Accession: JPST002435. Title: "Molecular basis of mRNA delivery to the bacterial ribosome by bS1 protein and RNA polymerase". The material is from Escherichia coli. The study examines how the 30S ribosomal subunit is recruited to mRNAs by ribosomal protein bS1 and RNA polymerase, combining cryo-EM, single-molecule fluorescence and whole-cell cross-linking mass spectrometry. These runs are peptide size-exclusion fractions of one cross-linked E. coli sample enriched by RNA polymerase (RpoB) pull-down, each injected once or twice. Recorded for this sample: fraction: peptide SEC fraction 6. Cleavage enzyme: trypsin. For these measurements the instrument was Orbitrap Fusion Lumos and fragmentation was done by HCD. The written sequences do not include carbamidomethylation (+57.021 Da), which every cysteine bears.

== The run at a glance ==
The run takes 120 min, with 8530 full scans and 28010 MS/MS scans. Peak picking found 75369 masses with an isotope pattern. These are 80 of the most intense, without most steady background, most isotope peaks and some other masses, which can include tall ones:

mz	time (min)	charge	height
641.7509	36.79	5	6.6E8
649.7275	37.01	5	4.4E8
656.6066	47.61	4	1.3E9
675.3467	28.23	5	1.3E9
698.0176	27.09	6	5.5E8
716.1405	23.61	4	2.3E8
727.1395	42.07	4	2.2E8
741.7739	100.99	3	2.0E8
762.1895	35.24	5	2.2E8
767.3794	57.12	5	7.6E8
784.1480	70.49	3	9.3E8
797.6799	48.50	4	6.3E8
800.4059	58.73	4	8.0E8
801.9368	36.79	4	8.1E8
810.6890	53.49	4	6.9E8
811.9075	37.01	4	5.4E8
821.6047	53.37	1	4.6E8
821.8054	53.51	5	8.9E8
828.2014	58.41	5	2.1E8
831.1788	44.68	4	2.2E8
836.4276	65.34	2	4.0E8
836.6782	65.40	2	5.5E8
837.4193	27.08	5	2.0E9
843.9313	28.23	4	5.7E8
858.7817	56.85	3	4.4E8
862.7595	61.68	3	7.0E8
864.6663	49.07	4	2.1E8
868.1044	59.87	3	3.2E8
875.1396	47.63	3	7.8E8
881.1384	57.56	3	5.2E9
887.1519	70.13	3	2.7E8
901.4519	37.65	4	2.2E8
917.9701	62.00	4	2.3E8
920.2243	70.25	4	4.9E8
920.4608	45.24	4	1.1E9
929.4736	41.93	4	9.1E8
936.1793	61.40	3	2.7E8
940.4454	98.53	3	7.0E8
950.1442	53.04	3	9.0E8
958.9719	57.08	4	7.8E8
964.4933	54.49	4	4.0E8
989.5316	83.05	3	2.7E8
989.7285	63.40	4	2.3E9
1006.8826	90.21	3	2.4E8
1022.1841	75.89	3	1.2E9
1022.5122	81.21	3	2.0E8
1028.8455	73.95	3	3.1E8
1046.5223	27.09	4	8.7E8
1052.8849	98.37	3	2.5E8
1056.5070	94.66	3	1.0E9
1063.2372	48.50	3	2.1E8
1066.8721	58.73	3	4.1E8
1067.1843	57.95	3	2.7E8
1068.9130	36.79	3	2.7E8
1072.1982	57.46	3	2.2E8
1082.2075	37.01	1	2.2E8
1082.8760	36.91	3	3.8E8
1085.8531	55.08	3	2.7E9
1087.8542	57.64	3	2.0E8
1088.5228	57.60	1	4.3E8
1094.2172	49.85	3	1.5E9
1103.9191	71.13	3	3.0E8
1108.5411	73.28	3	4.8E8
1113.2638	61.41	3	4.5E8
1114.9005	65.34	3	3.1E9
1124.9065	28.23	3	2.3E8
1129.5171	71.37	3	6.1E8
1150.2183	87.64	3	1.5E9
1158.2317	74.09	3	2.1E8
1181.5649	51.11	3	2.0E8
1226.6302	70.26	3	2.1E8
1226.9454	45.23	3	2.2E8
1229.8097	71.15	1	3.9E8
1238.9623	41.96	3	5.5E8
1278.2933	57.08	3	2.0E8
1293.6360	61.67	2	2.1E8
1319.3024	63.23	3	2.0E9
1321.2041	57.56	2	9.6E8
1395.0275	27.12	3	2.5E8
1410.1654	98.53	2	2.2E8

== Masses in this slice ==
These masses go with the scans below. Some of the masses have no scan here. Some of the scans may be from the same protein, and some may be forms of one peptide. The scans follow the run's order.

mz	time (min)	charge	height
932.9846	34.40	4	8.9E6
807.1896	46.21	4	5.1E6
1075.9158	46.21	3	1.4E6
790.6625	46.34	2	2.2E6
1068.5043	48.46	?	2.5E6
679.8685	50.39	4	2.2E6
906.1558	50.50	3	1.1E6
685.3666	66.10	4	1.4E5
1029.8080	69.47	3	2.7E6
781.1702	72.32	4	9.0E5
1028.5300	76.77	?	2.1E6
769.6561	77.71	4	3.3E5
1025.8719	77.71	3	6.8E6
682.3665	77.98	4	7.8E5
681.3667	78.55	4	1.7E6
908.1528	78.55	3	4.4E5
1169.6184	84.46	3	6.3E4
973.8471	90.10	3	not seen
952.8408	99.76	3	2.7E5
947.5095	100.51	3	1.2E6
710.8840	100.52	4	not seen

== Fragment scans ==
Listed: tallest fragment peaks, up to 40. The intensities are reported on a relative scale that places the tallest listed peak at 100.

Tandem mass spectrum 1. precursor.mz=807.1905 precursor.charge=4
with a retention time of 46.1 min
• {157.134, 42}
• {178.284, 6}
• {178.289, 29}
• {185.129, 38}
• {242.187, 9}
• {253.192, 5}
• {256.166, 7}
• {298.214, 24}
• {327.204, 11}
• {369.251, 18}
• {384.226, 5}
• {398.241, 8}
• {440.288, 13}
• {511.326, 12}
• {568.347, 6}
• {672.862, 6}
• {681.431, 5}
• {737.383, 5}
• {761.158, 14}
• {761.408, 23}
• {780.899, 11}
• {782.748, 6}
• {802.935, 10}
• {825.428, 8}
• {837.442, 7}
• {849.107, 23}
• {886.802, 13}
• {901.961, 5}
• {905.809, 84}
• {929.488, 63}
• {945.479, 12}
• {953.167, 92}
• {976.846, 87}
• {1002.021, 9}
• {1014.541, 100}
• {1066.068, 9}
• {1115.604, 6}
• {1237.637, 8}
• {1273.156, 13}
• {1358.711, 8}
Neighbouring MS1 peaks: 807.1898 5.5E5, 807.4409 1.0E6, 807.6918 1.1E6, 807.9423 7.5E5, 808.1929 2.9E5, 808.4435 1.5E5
Peaks accounted for: y12++ = 672.86; y13++ +E = 737.38; y14++ +S = 780.90; y15++ +L = 837.44; y16++ +E = 901.96; y17++ +S = 945.48; y18++ +I = 1002.02; y19++ +K = 1066.07; y20++ +V = 1115.60; y22++ +ED = 1237.64; y22+++ = 825.43; y23++ +A = 1273.16; y23+++ = 849.11; y24+++ +I = 886.80; y25+++ +G = 905.81; y26+++ +A = 929.49; y27+++ +A = 953.17; y28+++ +A = 976.85; y29+++ +L = 1014.54; y29++++ = 761.16; b2 +AI = 185.13; b3 +L = 298.21; b4 +A = 369.25; b5 +A = 440.29; b6 +A = 511.33; b7 +G = 568.35; b8 +I = 681.43; a2 = 157.13; parent-NH3++++ = 802.94; int(KI) = 242.19; int(LAA) = 256.17; int(LAAA) = 327.20; y29++++ M+1 = 761.41
Interpretation: AILAAAGIAEDVKISELSEGQIDTLRDEVAK
Est. probability: 0.99
Could also be: -

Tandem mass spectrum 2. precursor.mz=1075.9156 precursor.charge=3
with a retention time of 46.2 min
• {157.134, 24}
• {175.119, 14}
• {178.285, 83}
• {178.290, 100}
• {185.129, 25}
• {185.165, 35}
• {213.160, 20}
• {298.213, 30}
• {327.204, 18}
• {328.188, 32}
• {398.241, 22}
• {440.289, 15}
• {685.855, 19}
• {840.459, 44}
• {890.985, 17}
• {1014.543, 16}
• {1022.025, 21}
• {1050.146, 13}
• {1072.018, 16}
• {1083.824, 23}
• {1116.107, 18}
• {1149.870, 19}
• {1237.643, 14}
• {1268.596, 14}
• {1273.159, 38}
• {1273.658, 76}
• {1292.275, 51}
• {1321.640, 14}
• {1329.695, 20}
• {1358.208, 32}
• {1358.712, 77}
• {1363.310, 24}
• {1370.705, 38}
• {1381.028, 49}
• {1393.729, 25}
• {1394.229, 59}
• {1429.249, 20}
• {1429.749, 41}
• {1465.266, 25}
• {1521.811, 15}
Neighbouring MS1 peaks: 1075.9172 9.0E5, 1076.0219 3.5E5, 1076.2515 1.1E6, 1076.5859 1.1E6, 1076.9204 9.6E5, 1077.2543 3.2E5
Same neutral mass as scan 1, in a different charge state and at about the same time. The peaks in common include scan 1's b2, b3, b5, y22++, y23++ and y29+++.
Peaks accounted for: y22++ = 1237.64; y23++ +A = 1273.16; y24++ +I = 1329.70; y25++ +G = 1358.21; y26++ +A = 1393.73; y27++ +A = 1429.25; y29+++ +LA = 1014.54; b2 +AI = 185.13; b3 +L = 298.21; b5 +AA = 440.29; a2 = 157.13; y23++ M+1 = 1273.66; y25++ M+1 = 1358.71; y26++ M+1 = 1394.23; y27++ M+1 = 1429.75
Interpretation: AILAAAGIAEDVKISELSEGQIDTLRDEVAK
Est. probability: 0.90
Could also be: -

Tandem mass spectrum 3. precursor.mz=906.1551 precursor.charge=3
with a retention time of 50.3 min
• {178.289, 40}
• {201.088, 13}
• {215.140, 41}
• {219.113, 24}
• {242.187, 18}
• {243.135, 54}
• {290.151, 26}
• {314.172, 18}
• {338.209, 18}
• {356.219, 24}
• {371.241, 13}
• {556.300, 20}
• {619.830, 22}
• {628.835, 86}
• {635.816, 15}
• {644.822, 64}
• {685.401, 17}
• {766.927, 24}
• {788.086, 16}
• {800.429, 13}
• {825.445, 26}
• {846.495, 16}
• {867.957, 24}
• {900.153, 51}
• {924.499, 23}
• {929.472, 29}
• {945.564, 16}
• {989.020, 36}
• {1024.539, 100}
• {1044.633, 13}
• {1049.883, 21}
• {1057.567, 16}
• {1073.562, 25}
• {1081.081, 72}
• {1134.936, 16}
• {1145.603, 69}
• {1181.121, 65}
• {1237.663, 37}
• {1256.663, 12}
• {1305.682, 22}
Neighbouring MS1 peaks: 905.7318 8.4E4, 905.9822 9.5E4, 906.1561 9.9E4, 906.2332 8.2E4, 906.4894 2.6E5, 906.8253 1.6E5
Peaks accounted for: y3 +PVR = 371.24; y6 +NSL = 685.40; y7 +D = 800.43; y8 +E = 929.47; y9 +K = 1057.57; y11 +TF = 1305.68; y13++ +KV = 766.93; y15++ +SD = 867.96; y16++ +L = 924.50; y17++ +E = 989.02; y18++ +A = 1024.54; y19++ +I = 1081.08; y20++ +E = 1145.60; y21++ +A = 1181.12; y22++ +L = 1237.66; y22+++ = 825.45; b2 +EL = 243.14; b3 +L = 356.22; b5 +AE = 556.30; b19++ = 1073.56; b3-H2O = 338.21; a2 = 215.14; parent-H2O+++ = 900.15; int(AE) = 201.09; int(LAE) = 314.17
Interpretation: ELLAEIAELSDKVTFKEDNSLPVR
Est. probability: 0.99
Could also be: -

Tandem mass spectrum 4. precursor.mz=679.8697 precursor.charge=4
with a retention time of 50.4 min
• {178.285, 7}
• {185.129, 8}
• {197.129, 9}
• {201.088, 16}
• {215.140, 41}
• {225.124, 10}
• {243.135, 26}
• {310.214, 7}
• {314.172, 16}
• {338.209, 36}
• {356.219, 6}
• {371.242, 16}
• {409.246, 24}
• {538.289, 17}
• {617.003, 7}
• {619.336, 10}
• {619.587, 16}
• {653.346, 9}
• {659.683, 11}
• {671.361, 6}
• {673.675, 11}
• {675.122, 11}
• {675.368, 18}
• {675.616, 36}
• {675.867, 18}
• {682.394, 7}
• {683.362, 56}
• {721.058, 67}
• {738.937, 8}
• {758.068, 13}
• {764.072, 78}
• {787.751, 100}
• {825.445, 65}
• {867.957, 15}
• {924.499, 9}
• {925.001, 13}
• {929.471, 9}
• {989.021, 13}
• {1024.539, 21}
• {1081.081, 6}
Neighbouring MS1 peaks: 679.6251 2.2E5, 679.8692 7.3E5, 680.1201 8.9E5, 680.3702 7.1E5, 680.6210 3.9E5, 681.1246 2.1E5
The same neutral mass as scan 3, at another charge and at about the same time. Recurring here: that scan's y3, y8, y15++, y16++, y17++, y18++, y19++ and y22+++.
Peaks accounted for: y3 +PVR = 371.24; y8 = 929.47; y11++ +TFK = 653.35; y15++ = 867.96; y16++ +L = 924.50; y17++ +E = 989.02; y17+++ = 659.68; y18++ +A = 1024.54; y18+++ = 683.36; y19++ +I = 1081.08; y19+++ = 721.06; y20+++ +E = 764.07; y21+++ +A = 787.75; y22+++ +L = 825.45; y22++++ = 619.34; b2 +EL = 243.14; b3 +L = 356.22; b2-H2O = 225.12; b3-H2O = 338.21; b4-H2O = 409.25; b5-H2O = 538.29; a2 = 215.14; parent-H2O++++ = 675.37; parent-NH3++++ = 675.62; int(LA) = 185.13; int(PV) = 197.13; int(AE) = 201.09; int(LPV) = 310.21; int(LAE) = 314.17; y22++++ M+1 = 619.59; parent-NH3++++ M+1 = 675.87; y16++ M+1 = 925.00
Interpretation: ELLAEIAELSDKVTFKEDNSLPVR
Est. probability: 0.90
Could also be: -

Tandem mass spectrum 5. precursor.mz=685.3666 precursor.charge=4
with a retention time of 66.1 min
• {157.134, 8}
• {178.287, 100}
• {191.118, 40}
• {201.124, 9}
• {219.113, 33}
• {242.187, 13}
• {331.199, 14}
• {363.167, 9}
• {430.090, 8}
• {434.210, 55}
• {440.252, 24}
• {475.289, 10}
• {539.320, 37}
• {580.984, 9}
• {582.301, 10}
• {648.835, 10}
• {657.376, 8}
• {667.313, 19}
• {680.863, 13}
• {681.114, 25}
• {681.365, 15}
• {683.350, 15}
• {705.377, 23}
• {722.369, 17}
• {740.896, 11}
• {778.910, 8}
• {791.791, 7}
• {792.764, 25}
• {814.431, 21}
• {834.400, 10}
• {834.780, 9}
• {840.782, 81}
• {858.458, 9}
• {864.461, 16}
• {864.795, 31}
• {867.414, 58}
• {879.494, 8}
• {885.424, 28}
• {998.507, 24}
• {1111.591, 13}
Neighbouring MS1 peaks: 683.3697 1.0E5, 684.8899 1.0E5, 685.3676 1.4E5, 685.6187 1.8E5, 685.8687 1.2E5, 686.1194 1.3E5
Peaks accounted for: y3 +PSK = 331.20; y6 +GGH = 582.30; y7 +T = 683.35; y8 +W(ox) = 885.42; y9 +L = 998.51; y10 +L = 1111.59; y22+++ = 792.76; y24+++ +GS = 840.78; y25+++ +A = 864.46; b2 +FA = 219.11; b4 +GS = 363.17; b14++ = 722.37; b15++ +L = 778.91; b16++ +A = 814.43; y8-H2O = 867.41; y8-H2O++ = 434.21; a2 = 191.12; parent-H2O++++ = 680.86; parent-NH3++++ = 681.11; int(SL) = 201.12; parent-NH3++++ M+1 = 681.37; y25+++ M+1 = 864.80
Interpretation: FAGSPLGHEFTSLVLALLW(ox)TGGHPSK
Est. probability: 0.40
Could also be: -

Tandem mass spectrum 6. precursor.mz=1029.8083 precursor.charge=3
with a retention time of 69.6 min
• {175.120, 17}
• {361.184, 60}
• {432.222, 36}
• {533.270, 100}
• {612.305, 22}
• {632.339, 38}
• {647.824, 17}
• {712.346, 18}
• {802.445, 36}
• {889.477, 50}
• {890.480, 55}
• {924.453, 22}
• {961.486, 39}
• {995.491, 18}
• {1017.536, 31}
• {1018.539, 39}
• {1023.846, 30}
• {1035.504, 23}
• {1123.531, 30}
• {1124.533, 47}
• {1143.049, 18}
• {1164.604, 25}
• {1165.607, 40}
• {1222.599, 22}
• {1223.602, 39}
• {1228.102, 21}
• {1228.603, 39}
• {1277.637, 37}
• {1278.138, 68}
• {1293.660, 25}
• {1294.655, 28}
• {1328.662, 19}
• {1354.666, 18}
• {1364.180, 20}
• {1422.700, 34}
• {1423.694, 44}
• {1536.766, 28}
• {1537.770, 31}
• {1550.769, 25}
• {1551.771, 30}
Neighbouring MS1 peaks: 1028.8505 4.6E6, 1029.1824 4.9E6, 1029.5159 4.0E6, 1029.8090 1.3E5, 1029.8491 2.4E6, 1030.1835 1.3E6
Peaks accounted for: y9 = 961.49; y12 +YMV = 1354.67; y21++ = 1228.10; y21++ M+1 = 1228.60
Interpretation: GIM(ox)EGEYDHLPEQAFYMVGSIEEAVEK
Est. probability: 0.45
Could also be: GIMEGEYDHLPEQAFYM(ox)VGSIEEAVEK [0.15]
These differ only in where the modification sits.

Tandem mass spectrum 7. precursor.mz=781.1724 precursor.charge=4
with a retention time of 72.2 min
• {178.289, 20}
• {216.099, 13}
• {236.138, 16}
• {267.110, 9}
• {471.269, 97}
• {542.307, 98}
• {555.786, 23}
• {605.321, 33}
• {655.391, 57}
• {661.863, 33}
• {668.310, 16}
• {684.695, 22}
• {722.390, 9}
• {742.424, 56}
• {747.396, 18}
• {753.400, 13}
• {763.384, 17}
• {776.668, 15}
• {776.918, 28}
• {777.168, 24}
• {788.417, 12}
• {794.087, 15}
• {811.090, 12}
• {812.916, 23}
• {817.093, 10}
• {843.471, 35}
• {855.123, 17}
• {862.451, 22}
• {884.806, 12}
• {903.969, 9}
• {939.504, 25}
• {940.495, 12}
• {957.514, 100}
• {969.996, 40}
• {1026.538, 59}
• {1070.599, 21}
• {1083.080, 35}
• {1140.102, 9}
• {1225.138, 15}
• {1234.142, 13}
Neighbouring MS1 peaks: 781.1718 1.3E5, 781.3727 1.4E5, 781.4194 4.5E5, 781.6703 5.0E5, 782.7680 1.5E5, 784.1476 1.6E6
Peaks accounted for: y4 = 471.27; y4++ = 236.14; y5 +A = 542.31; y6 +I = 655.39; y7 +S = 742.42; y8 +T = 843.47; y9 +N = 957.51; y10 +I = 1070.60; b10++ = 555.79; b11++ +V = 605.32; b12++ +L = 661.86; b14++ +GN = 747.40; b15++ +M = 812.92; b16++ +V = 862.45; b18++ +TN = 970.00; b19++ +L = 1026.54; b19+++ = 684.70; b20++ +I = 1083.08; b20+++ = 722.39; b21++ +N = 1140.10; b22+++ +T = 794.09; b23++ +S = 1234.14; b27+++ = 940.50; y9-H2O = 939.50; b17-H2O++ = 903.97; b23-H2O++ = 1225.14; parent-H2O++++ = 776.67; parent-NH3++++ = 776.92; int(TN) = 216.10; parent-NH3++++ M+1 = 777.17
Interpretation: HKAPTDLSLM(ox)VLGNMVTNLINTSIAPAQR
Est. probability: 0.99
Could also be: -

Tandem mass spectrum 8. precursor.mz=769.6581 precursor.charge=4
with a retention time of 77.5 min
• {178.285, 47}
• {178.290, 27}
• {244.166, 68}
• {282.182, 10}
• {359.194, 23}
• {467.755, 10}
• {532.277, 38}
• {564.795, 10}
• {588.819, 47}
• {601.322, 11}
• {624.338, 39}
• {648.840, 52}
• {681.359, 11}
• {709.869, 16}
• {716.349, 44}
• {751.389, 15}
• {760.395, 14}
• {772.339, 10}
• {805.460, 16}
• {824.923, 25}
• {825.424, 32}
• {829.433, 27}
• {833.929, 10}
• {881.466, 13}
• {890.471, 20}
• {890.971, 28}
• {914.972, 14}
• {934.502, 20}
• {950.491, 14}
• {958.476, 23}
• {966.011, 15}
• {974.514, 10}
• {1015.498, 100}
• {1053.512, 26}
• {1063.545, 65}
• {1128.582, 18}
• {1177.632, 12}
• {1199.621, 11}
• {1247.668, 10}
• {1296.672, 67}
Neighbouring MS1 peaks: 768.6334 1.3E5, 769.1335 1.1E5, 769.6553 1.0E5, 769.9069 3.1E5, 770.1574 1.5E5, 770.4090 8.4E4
Peaks accounted for: y2 +PK = 244.17; y3 +D = 359.19; y5 +EL = 601.32; y6 +D = 716.35; y7 +I = 829.43; y8 +E = 958.48; y9 +G = 1015.50; y10 +I = 1128.58; y10++ = 564.80; y11 +A = 1199.62; y12 +P = 1296.67; y12++ = 648.84; y17++ = 914.97; y18++ +A = 950.49; b8 = 805.46; b9 +E = 934.50; b9++ = 467.76; b10 +E = 1063.55; b10++ = 532.28; b11++ +L = 588.82; b12 +A = 1247.67; b12++ = 624.34; b13++ +N = 681.36; b14++ +G = 709.87; b15++ +T = 760.40; b16++ +F = 833.93; b17++ +L = 890.47; b19++ +PA = 974.51; b15-H2O++ = 751.39; b16-H2O++ = 824.92; b17-H2O++ = 881.47; b19-NH3++ = 966.01; int(PLA) = 282.18; b16-H2O++ M+1 = 825.42; b17++ M+1 = 890.97
Interpretation: HPLAVSSLEELANGTFLPAIGEIDELDPK
Est. probability: 0.99
Could also be: -

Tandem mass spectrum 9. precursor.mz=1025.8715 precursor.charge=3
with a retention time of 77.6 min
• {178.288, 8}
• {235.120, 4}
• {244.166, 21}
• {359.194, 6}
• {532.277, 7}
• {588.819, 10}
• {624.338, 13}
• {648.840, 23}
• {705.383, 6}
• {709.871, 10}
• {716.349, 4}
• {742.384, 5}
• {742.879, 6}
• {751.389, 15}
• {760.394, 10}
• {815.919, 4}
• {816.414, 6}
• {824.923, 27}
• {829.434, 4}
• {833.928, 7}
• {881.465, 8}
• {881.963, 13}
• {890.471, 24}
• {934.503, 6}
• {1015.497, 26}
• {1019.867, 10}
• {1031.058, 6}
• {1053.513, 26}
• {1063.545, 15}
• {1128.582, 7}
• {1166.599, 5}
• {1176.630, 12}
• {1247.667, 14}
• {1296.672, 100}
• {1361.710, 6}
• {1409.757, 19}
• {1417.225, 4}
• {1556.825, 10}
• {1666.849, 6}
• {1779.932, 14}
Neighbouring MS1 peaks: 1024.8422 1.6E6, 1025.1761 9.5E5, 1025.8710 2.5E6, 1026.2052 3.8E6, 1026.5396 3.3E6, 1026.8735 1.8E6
The same neutral mass as scan 8, in a different charge state and at about the same time. The peaks in common include scan 8's y2, y3, y6, y7, y9, y10, y12 and y12++.
Peaks accounted for: y2 +PK = 244.17; y3 +D = 359.19; y6 +DEL = 716.35; y7 +I = 829.43; y9 +GE = 1015.50; y10 +I = 1128.58; y12 +PA = 1296.67; y12++ = 648.84; y13 +L = 1409.76; y13++ = 705.38; y14 +F = 1556.83; b2 +HP = 235.12; b9 = 934.50; b10 +E = 1063.55; b10++ = 532.28; b11 +L = 1176.63; b11++ = 588.82; b12 +A = 1247.67; b12++ = 624.34; b13 +N = 1361.71; b14++ +G = 709.87; b15++ +T = 760.39; b16 +F = 1666.85; b16++ = 833.93; b17 +L = 1779.93; b17++ = 890.47; b20++ +PAI = 1031.06; b15-H2O++ = 751.39; b16-H2O++ = 824.92; b17-H2O++ = 881.47; b17-NH3++ = 881.96; parent-H2O+++ = 1019.87
Interpretation: HPLAVSSLEELANGTFLPAIGEIDELDPK
Est. probability: 0.99
Could also be: -

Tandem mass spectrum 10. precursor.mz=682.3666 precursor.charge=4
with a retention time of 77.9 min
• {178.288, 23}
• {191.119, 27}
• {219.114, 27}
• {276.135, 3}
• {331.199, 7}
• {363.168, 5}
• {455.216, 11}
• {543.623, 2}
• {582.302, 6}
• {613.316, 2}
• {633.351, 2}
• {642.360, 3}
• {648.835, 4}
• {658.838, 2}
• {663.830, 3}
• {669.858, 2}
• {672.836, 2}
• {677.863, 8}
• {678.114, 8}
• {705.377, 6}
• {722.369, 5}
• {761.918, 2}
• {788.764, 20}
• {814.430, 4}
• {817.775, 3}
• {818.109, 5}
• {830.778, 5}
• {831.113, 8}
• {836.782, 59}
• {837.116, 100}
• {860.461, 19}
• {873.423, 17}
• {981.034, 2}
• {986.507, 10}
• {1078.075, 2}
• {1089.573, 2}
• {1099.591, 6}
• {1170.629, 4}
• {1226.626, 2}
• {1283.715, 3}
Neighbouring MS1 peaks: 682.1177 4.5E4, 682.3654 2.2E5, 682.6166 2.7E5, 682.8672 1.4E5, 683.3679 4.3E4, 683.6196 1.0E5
Peaks accounted for: y3 +PSK = 331.20; y6 +GGH = 582.30; y8 +W(kyn)T = 873.42; y9 +L = 986.51; y10 +L = 1099.59; y11 +A = 1170.63; y12 +L = 1283.72; y12++ = 642.36; y22+++ = 788.76; y23+++ +S = 817.78; y24+++ +G = 836.78; y25+++ +A = 860.46; b2 +FA = 219.11; b3 +G = 276.14; b4 +S = 363.17; b13++ = 672.84; b14++ +V = 722.37; b16++ +LA = 814.43; y12-H2O++ = 633.35; b13-H2O++ = 663.83; a2 = 191.12; parent-H2O++++ = 677.86; parent-NH3++++ = 678.11; y23+++ M+1 = 818.11; y24+++ M+1 = 837.12
Interpretation: FAGSPLGHEFTSLVLALLW(kyn)TGGHPSK
Est. probability: 0.40
Could also be: -

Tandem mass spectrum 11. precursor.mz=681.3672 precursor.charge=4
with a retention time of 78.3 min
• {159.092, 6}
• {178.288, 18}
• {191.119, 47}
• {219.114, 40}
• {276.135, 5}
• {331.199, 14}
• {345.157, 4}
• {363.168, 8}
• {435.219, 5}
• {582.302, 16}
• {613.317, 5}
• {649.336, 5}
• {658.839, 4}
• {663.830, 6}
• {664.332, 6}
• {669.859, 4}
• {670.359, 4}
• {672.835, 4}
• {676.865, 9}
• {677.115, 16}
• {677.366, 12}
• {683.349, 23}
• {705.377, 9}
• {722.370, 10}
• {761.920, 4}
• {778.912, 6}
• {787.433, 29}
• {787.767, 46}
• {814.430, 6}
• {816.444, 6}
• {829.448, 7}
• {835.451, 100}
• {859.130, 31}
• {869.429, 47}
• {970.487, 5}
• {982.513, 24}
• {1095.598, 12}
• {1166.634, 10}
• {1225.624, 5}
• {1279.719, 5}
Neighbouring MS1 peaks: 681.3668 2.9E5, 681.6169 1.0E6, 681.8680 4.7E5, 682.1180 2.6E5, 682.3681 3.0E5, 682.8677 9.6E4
Peaks accounted for: y3 +PSK = 331.20; y6 +GGH = 582.30; y7 +T = 683.35; y8 +W = 869.43; y8++ = 435.22; y9 +L = 982.51; y10 +L = 1095.60; y11 +A = 1166.63; y12 +L = 1279.72; y22+++ = 787.43; y23+++ +S = 816.44; y24+++ +G = 835.45; y25+++ +A = 859.13; b2 +FA = 219.11; b3 +G = 276.14; b4 +S = 363.17; b13++ = 672.84; b14++ +V = 722.37; b15++ +L = 778.91; b16++ +A = 814.43; b4-H2O = 345.16; b13-H2O++ = 663.83; a2 = 191.12; parent-H2O++++ = 676.87; parent-NH3++++ = 677.12; immonium W = 159.09; b13-H2O++ M+1 = 664.33; parent-NH3++++ M+1 = 677.37; y22+++ M+1 = 787.77
Interpretation: FAGSPLGHEFTSLVLALLWTGGHPSK
Est. probability: 0.99
Could also be: -

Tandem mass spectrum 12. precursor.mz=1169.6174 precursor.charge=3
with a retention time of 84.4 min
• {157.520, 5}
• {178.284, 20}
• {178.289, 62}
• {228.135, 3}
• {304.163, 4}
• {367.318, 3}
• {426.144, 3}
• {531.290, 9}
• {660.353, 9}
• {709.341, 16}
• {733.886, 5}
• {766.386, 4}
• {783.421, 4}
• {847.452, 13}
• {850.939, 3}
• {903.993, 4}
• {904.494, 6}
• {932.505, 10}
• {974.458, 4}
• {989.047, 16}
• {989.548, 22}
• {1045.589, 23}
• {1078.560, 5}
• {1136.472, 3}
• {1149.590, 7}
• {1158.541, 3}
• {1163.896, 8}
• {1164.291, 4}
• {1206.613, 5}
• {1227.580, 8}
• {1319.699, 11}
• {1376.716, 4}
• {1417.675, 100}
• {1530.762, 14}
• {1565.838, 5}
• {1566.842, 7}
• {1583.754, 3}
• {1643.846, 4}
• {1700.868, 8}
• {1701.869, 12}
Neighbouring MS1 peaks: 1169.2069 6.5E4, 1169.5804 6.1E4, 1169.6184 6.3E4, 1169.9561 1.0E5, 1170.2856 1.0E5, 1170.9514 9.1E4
Peaks accounted for: y2 +ER = 304.16; y5 +GAV = 531.29; y12 = 1417.68; y12++ = 709.34; y13 +L = 1530.76; y14 +L = 1643.85; y15 +G = 1700.87; y15++ = 850.94; b10 = 1078.56; b11 +A = 1149.59; b12 +G = 1206.61; b13 +I = 1319.70; b13++ = 660.35; b14++ +F = 733.89; b15 +V = 1565.84; b15++ = 783.42; b16++ +Q = 847.45; b17++ +I = 903.99; b18++ +G = 932.51; b19++ +L = 989.05; b20++ +L = 1045.59; y8-NH3 = 974.46; int(NI) = 228.14; b17++ M+1 = 904.49; b19++ M+1 = 989.55; b15 M+1 = 1566.84; y15 M+1 = 1701.87
Interpretation: VSGDIHNIELAGIFVQIGLLPNTNW(diox)LEGAVER
Est. probability: 0.35
Could also be: -

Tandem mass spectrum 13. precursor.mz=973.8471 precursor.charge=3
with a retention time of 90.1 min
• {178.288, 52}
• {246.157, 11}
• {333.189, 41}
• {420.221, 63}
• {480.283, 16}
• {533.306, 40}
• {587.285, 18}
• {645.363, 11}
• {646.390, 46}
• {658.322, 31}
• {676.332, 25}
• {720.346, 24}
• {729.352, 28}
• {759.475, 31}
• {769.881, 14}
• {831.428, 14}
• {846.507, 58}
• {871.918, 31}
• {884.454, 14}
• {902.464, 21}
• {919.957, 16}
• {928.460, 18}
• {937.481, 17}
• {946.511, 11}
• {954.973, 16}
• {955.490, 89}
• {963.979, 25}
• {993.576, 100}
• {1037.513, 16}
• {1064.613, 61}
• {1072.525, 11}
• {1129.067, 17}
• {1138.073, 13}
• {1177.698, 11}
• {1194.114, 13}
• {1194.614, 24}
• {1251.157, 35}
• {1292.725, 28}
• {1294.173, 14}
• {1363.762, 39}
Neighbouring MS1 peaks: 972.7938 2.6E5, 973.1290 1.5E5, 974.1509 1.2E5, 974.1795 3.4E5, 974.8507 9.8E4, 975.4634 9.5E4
Peaks accounted for: none made
Interpretation: unidentified

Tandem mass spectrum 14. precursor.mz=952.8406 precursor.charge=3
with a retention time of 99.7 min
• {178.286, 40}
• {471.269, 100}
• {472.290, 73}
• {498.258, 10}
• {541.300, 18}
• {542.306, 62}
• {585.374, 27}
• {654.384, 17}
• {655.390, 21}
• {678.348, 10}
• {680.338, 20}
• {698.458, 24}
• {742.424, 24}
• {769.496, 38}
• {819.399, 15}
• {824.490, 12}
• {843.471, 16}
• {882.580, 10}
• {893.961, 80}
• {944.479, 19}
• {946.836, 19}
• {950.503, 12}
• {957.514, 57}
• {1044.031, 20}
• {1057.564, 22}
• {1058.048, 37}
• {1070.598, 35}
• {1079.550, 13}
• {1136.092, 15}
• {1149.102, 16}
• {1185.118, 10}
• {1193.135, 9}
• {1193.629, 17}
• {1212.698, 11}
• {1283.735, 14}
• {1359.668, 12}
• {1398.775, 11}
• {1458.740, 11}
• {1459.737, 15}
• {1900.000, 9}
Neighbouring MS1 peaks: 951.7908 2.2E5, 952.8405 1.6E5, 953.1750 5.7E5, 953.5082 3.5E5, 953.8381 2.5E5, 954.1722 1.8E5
Compared with scan 7, this peptide measures about 265.16 Da lighter. The peaks in common include that scan's y4, y5, y6, y7, y8, y9 and y10.
Peaks accounted for: y4 = 471.27; y5 +A = 542.31; y6 +I = 655.39; y7 +S = 742.42; y8 +T = 843.47; y9 +N = 957.51; y10 +I = 1070.60; y13 +TNL = 1398.78; b5 = 498.26; b9 = 944.48; b10 +L = 1057.56; b13 +GNM = 1359.67; b14 +V = 1458.74; b18 = 1900.00; parent-H2O+++ = 946.84
Interpretation: APTDLSLM(ox)VLGNMVTNLINTSIAPAQR
Est. probability: 0.90
Could also be: -
Likely interfering peptide: SGSPLVIGLGMGENFIASDQLALLPVTR (3+, m/z 952.52): y4 = 472.29; b6 = 541.30; y5 = 585.37; b7 = 654.38; y6 = 698.46; y7 = 769.50; b9 = 824.49; y8 = 882.58; y11 = 1212.70; y12 = 1283.74; b15 = 1459.74

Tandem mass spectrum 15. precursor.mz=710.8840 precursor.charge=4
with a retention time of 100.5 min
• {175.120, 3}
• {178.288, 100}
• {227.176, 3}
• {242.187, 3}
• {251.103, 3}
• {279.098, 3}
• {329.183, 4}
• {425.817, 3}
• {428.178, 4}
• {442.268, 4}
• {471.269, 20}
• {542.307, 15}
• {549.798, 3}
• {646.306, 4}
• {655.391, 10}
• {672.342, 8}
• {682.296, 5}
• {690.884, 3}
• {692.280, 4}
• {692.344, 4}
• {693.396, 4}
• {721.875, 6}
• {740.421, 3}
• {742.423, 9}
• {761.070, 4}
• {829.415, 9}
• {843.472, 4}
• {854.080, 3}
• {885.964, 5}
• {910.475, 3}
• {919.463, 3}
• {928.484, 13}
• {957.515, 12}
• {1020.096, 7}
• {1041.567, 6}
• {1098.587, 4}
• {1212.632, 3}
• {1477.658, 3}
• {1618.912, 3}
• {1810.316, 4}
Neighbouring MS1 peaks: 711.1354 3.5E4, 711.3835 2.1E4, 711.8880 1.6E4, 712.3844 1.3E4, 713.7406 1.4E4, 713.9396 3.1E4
Against scan 14, this peptide measures about 15.99 Da lighter. Recurring here: that scan's y4, y5, y6, y7, y8 and y9. Moved by the same mass: that scan's b9 to 928.48, b10 to 1041.57.
Peaks accounted for: y1 +R = 175.12; y4 +PAQ = 471.27; y5 +A = 542.31; y6 +I = 655.39; y7 +S = 742.42; y8 +T = 843.47; y9 +N = 957.52; b8 = 829.42; b9 +V = 928.48; b10 +L = 1041.57; b11 +G = 1098.59; b12 +N = 1212.63; y13-H2O++ = 690.88; y14-H2O++ = 740.42; b9-H2O = 910.48; int(TNL) = 329.18; int(TNLI) = 442.27
Interpretation: APTDLSLMVLGNMVTNLINTSIAPAQR
Est. probability: 0.90
Could also be: -

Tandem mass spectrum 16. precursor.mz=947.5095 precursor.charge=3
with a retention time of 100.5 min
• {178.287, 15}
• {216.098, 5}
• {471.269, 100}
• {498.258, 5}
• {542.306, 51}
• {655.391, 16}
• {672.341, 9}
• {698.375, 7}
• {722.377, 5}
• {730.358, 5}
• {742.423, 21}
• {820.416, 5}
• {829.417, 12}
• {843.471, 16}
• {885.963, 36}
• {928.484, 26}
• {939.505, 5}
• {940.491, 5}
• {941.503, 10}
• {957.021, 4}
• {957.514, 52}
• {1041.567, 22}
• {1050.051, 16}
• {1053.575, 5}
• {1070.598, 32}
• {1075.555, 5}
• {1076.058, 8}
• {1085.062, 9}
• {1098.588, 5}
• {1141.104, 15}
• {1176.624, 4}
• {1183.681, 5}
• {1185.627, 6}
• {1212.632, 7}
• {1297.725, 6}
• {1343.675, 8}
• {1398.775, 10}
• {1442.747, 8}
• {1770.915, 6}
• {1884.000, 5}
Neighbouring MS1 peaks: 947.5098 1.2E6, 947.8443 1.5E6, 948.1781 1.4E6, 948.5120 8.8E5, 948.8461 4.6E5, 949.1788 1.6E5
Same neutral mass as scan 15, at another charge and at about the same time. Recurring here: scan 15's b11, b12, y4, y5, y6, y7, y8 and y9.
Peaks accounted for: y4 = 471.27; y5 +A = 542.31; y6 +I = 655.39; y7 +S = 742.42; y8 +T = 843.47; y9 +N = 957.51; y10 +I = 1070.60; y11 +L = 1183.68; y12 +N = 1297.73; y13 +T = 1398.78; y18++ = 957.02; b5 = 498.26; b7 +SL = 698.38; b8 +M = 829.42; b9 +V = 928.48; b10 +L = 1041.57; b11 +G = 1098.59; b12 +N = 1212.63; b13 +M = 1343.68; b14 +V = 1442.75; b17 +TNL = 1770.92; b18 +I = 1884.00; y9-H2O = 939.51; y9-NH3 = 940.49; y10-NH3 = 1053.58; parent-H2O+++ = 941.50; int(TN) = 216.10
Interpretation: APTDLSLMVLGNMVTNLINTSIAPAQR
Est. probability: 0.99
Could also be: -

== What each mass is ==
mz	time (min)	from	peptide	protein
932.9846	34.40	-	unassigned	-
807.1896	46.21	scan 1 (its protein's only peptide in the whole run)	AILAAAGIAEDVKISELSEGQIDTLRDEVAK	rpsM (rests on one peptide)
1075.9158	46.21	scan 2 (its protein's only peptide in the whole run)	AILAAAGIAEDVKISELSEGQIDTLRDEVAK	rpsM (rests on one peptide)
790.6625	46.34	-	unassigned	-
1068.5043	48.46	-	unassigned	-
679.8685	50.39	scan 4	ELLAEIAELSDKVTFKEDNSLPVR	ahpF
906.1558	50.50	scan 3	ELLAEIAELSDKVTFKEDNSLPVR	ahpF
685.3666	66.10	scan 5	FAGSPLGHEFTSLVLALLW(ox)TGGHPSK (only a guess)	ahpF, if the peptide is right
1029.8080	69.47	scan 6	GIM(ox)EGEYDHLPEQAFYMVGSIEEAVEK (only a guess)	atpD, if the peptide is right
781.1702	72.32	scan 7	HKAPTDLSLM(ox)VLGNMVTNLINTSIAPAQR	yejL
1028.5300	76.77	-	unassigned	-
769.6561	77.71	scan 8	HPLAVSSLEELANGTFLPAIGEIDELDPK	sucA
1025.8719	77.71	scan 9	HPLAVSSLEELANGTFLPAIGEIDELDPK	sucA
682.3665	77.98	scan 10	FAGSPLGHEFTSLVLALLW(kyn)TGGHPSK (only a guess)	ahpF, if the peptide is right
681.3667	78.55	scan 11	FAGSPLGHEFTSLVLALLWTGGHPSK	ahpF
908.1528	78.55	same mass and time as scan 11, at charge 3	FAGSPLGHEFTSLVLALLWTGGHPSK	ahpF
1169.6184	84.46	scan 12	VSGDIHNIELAGIFVQIGLLPNTNW(diox)LEGAVER (only a guess)	ahpF, if the peptide is right
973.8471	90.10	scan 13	unassigned	-
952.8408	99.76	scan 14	APTDLSLM(ox)VLGNMVTNLINTSIAPAQR	yejL
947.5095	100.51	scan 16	APTDLSLMVLGNMVTNLINTSIAPAQR	yejL
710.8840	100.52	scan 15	APTDLSLMVLGNMVTNLINTSIAPAQR	yejL

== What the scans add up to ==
- Scans 3, 4 and 11: 2 peptides of Alkyl hydroperoxide reductase subunit F (ahpF, P35340). These scans cover residues 38-61 and 78-103 of its 521 residues. Scans 5, 10 and 12 may belong here too.
- Scans 7, 14, 15 and 16: 2 peptides of UPF0352 protein YejL (yejL, P0AD26). These scans cover residues 26-54 of its 75 residues.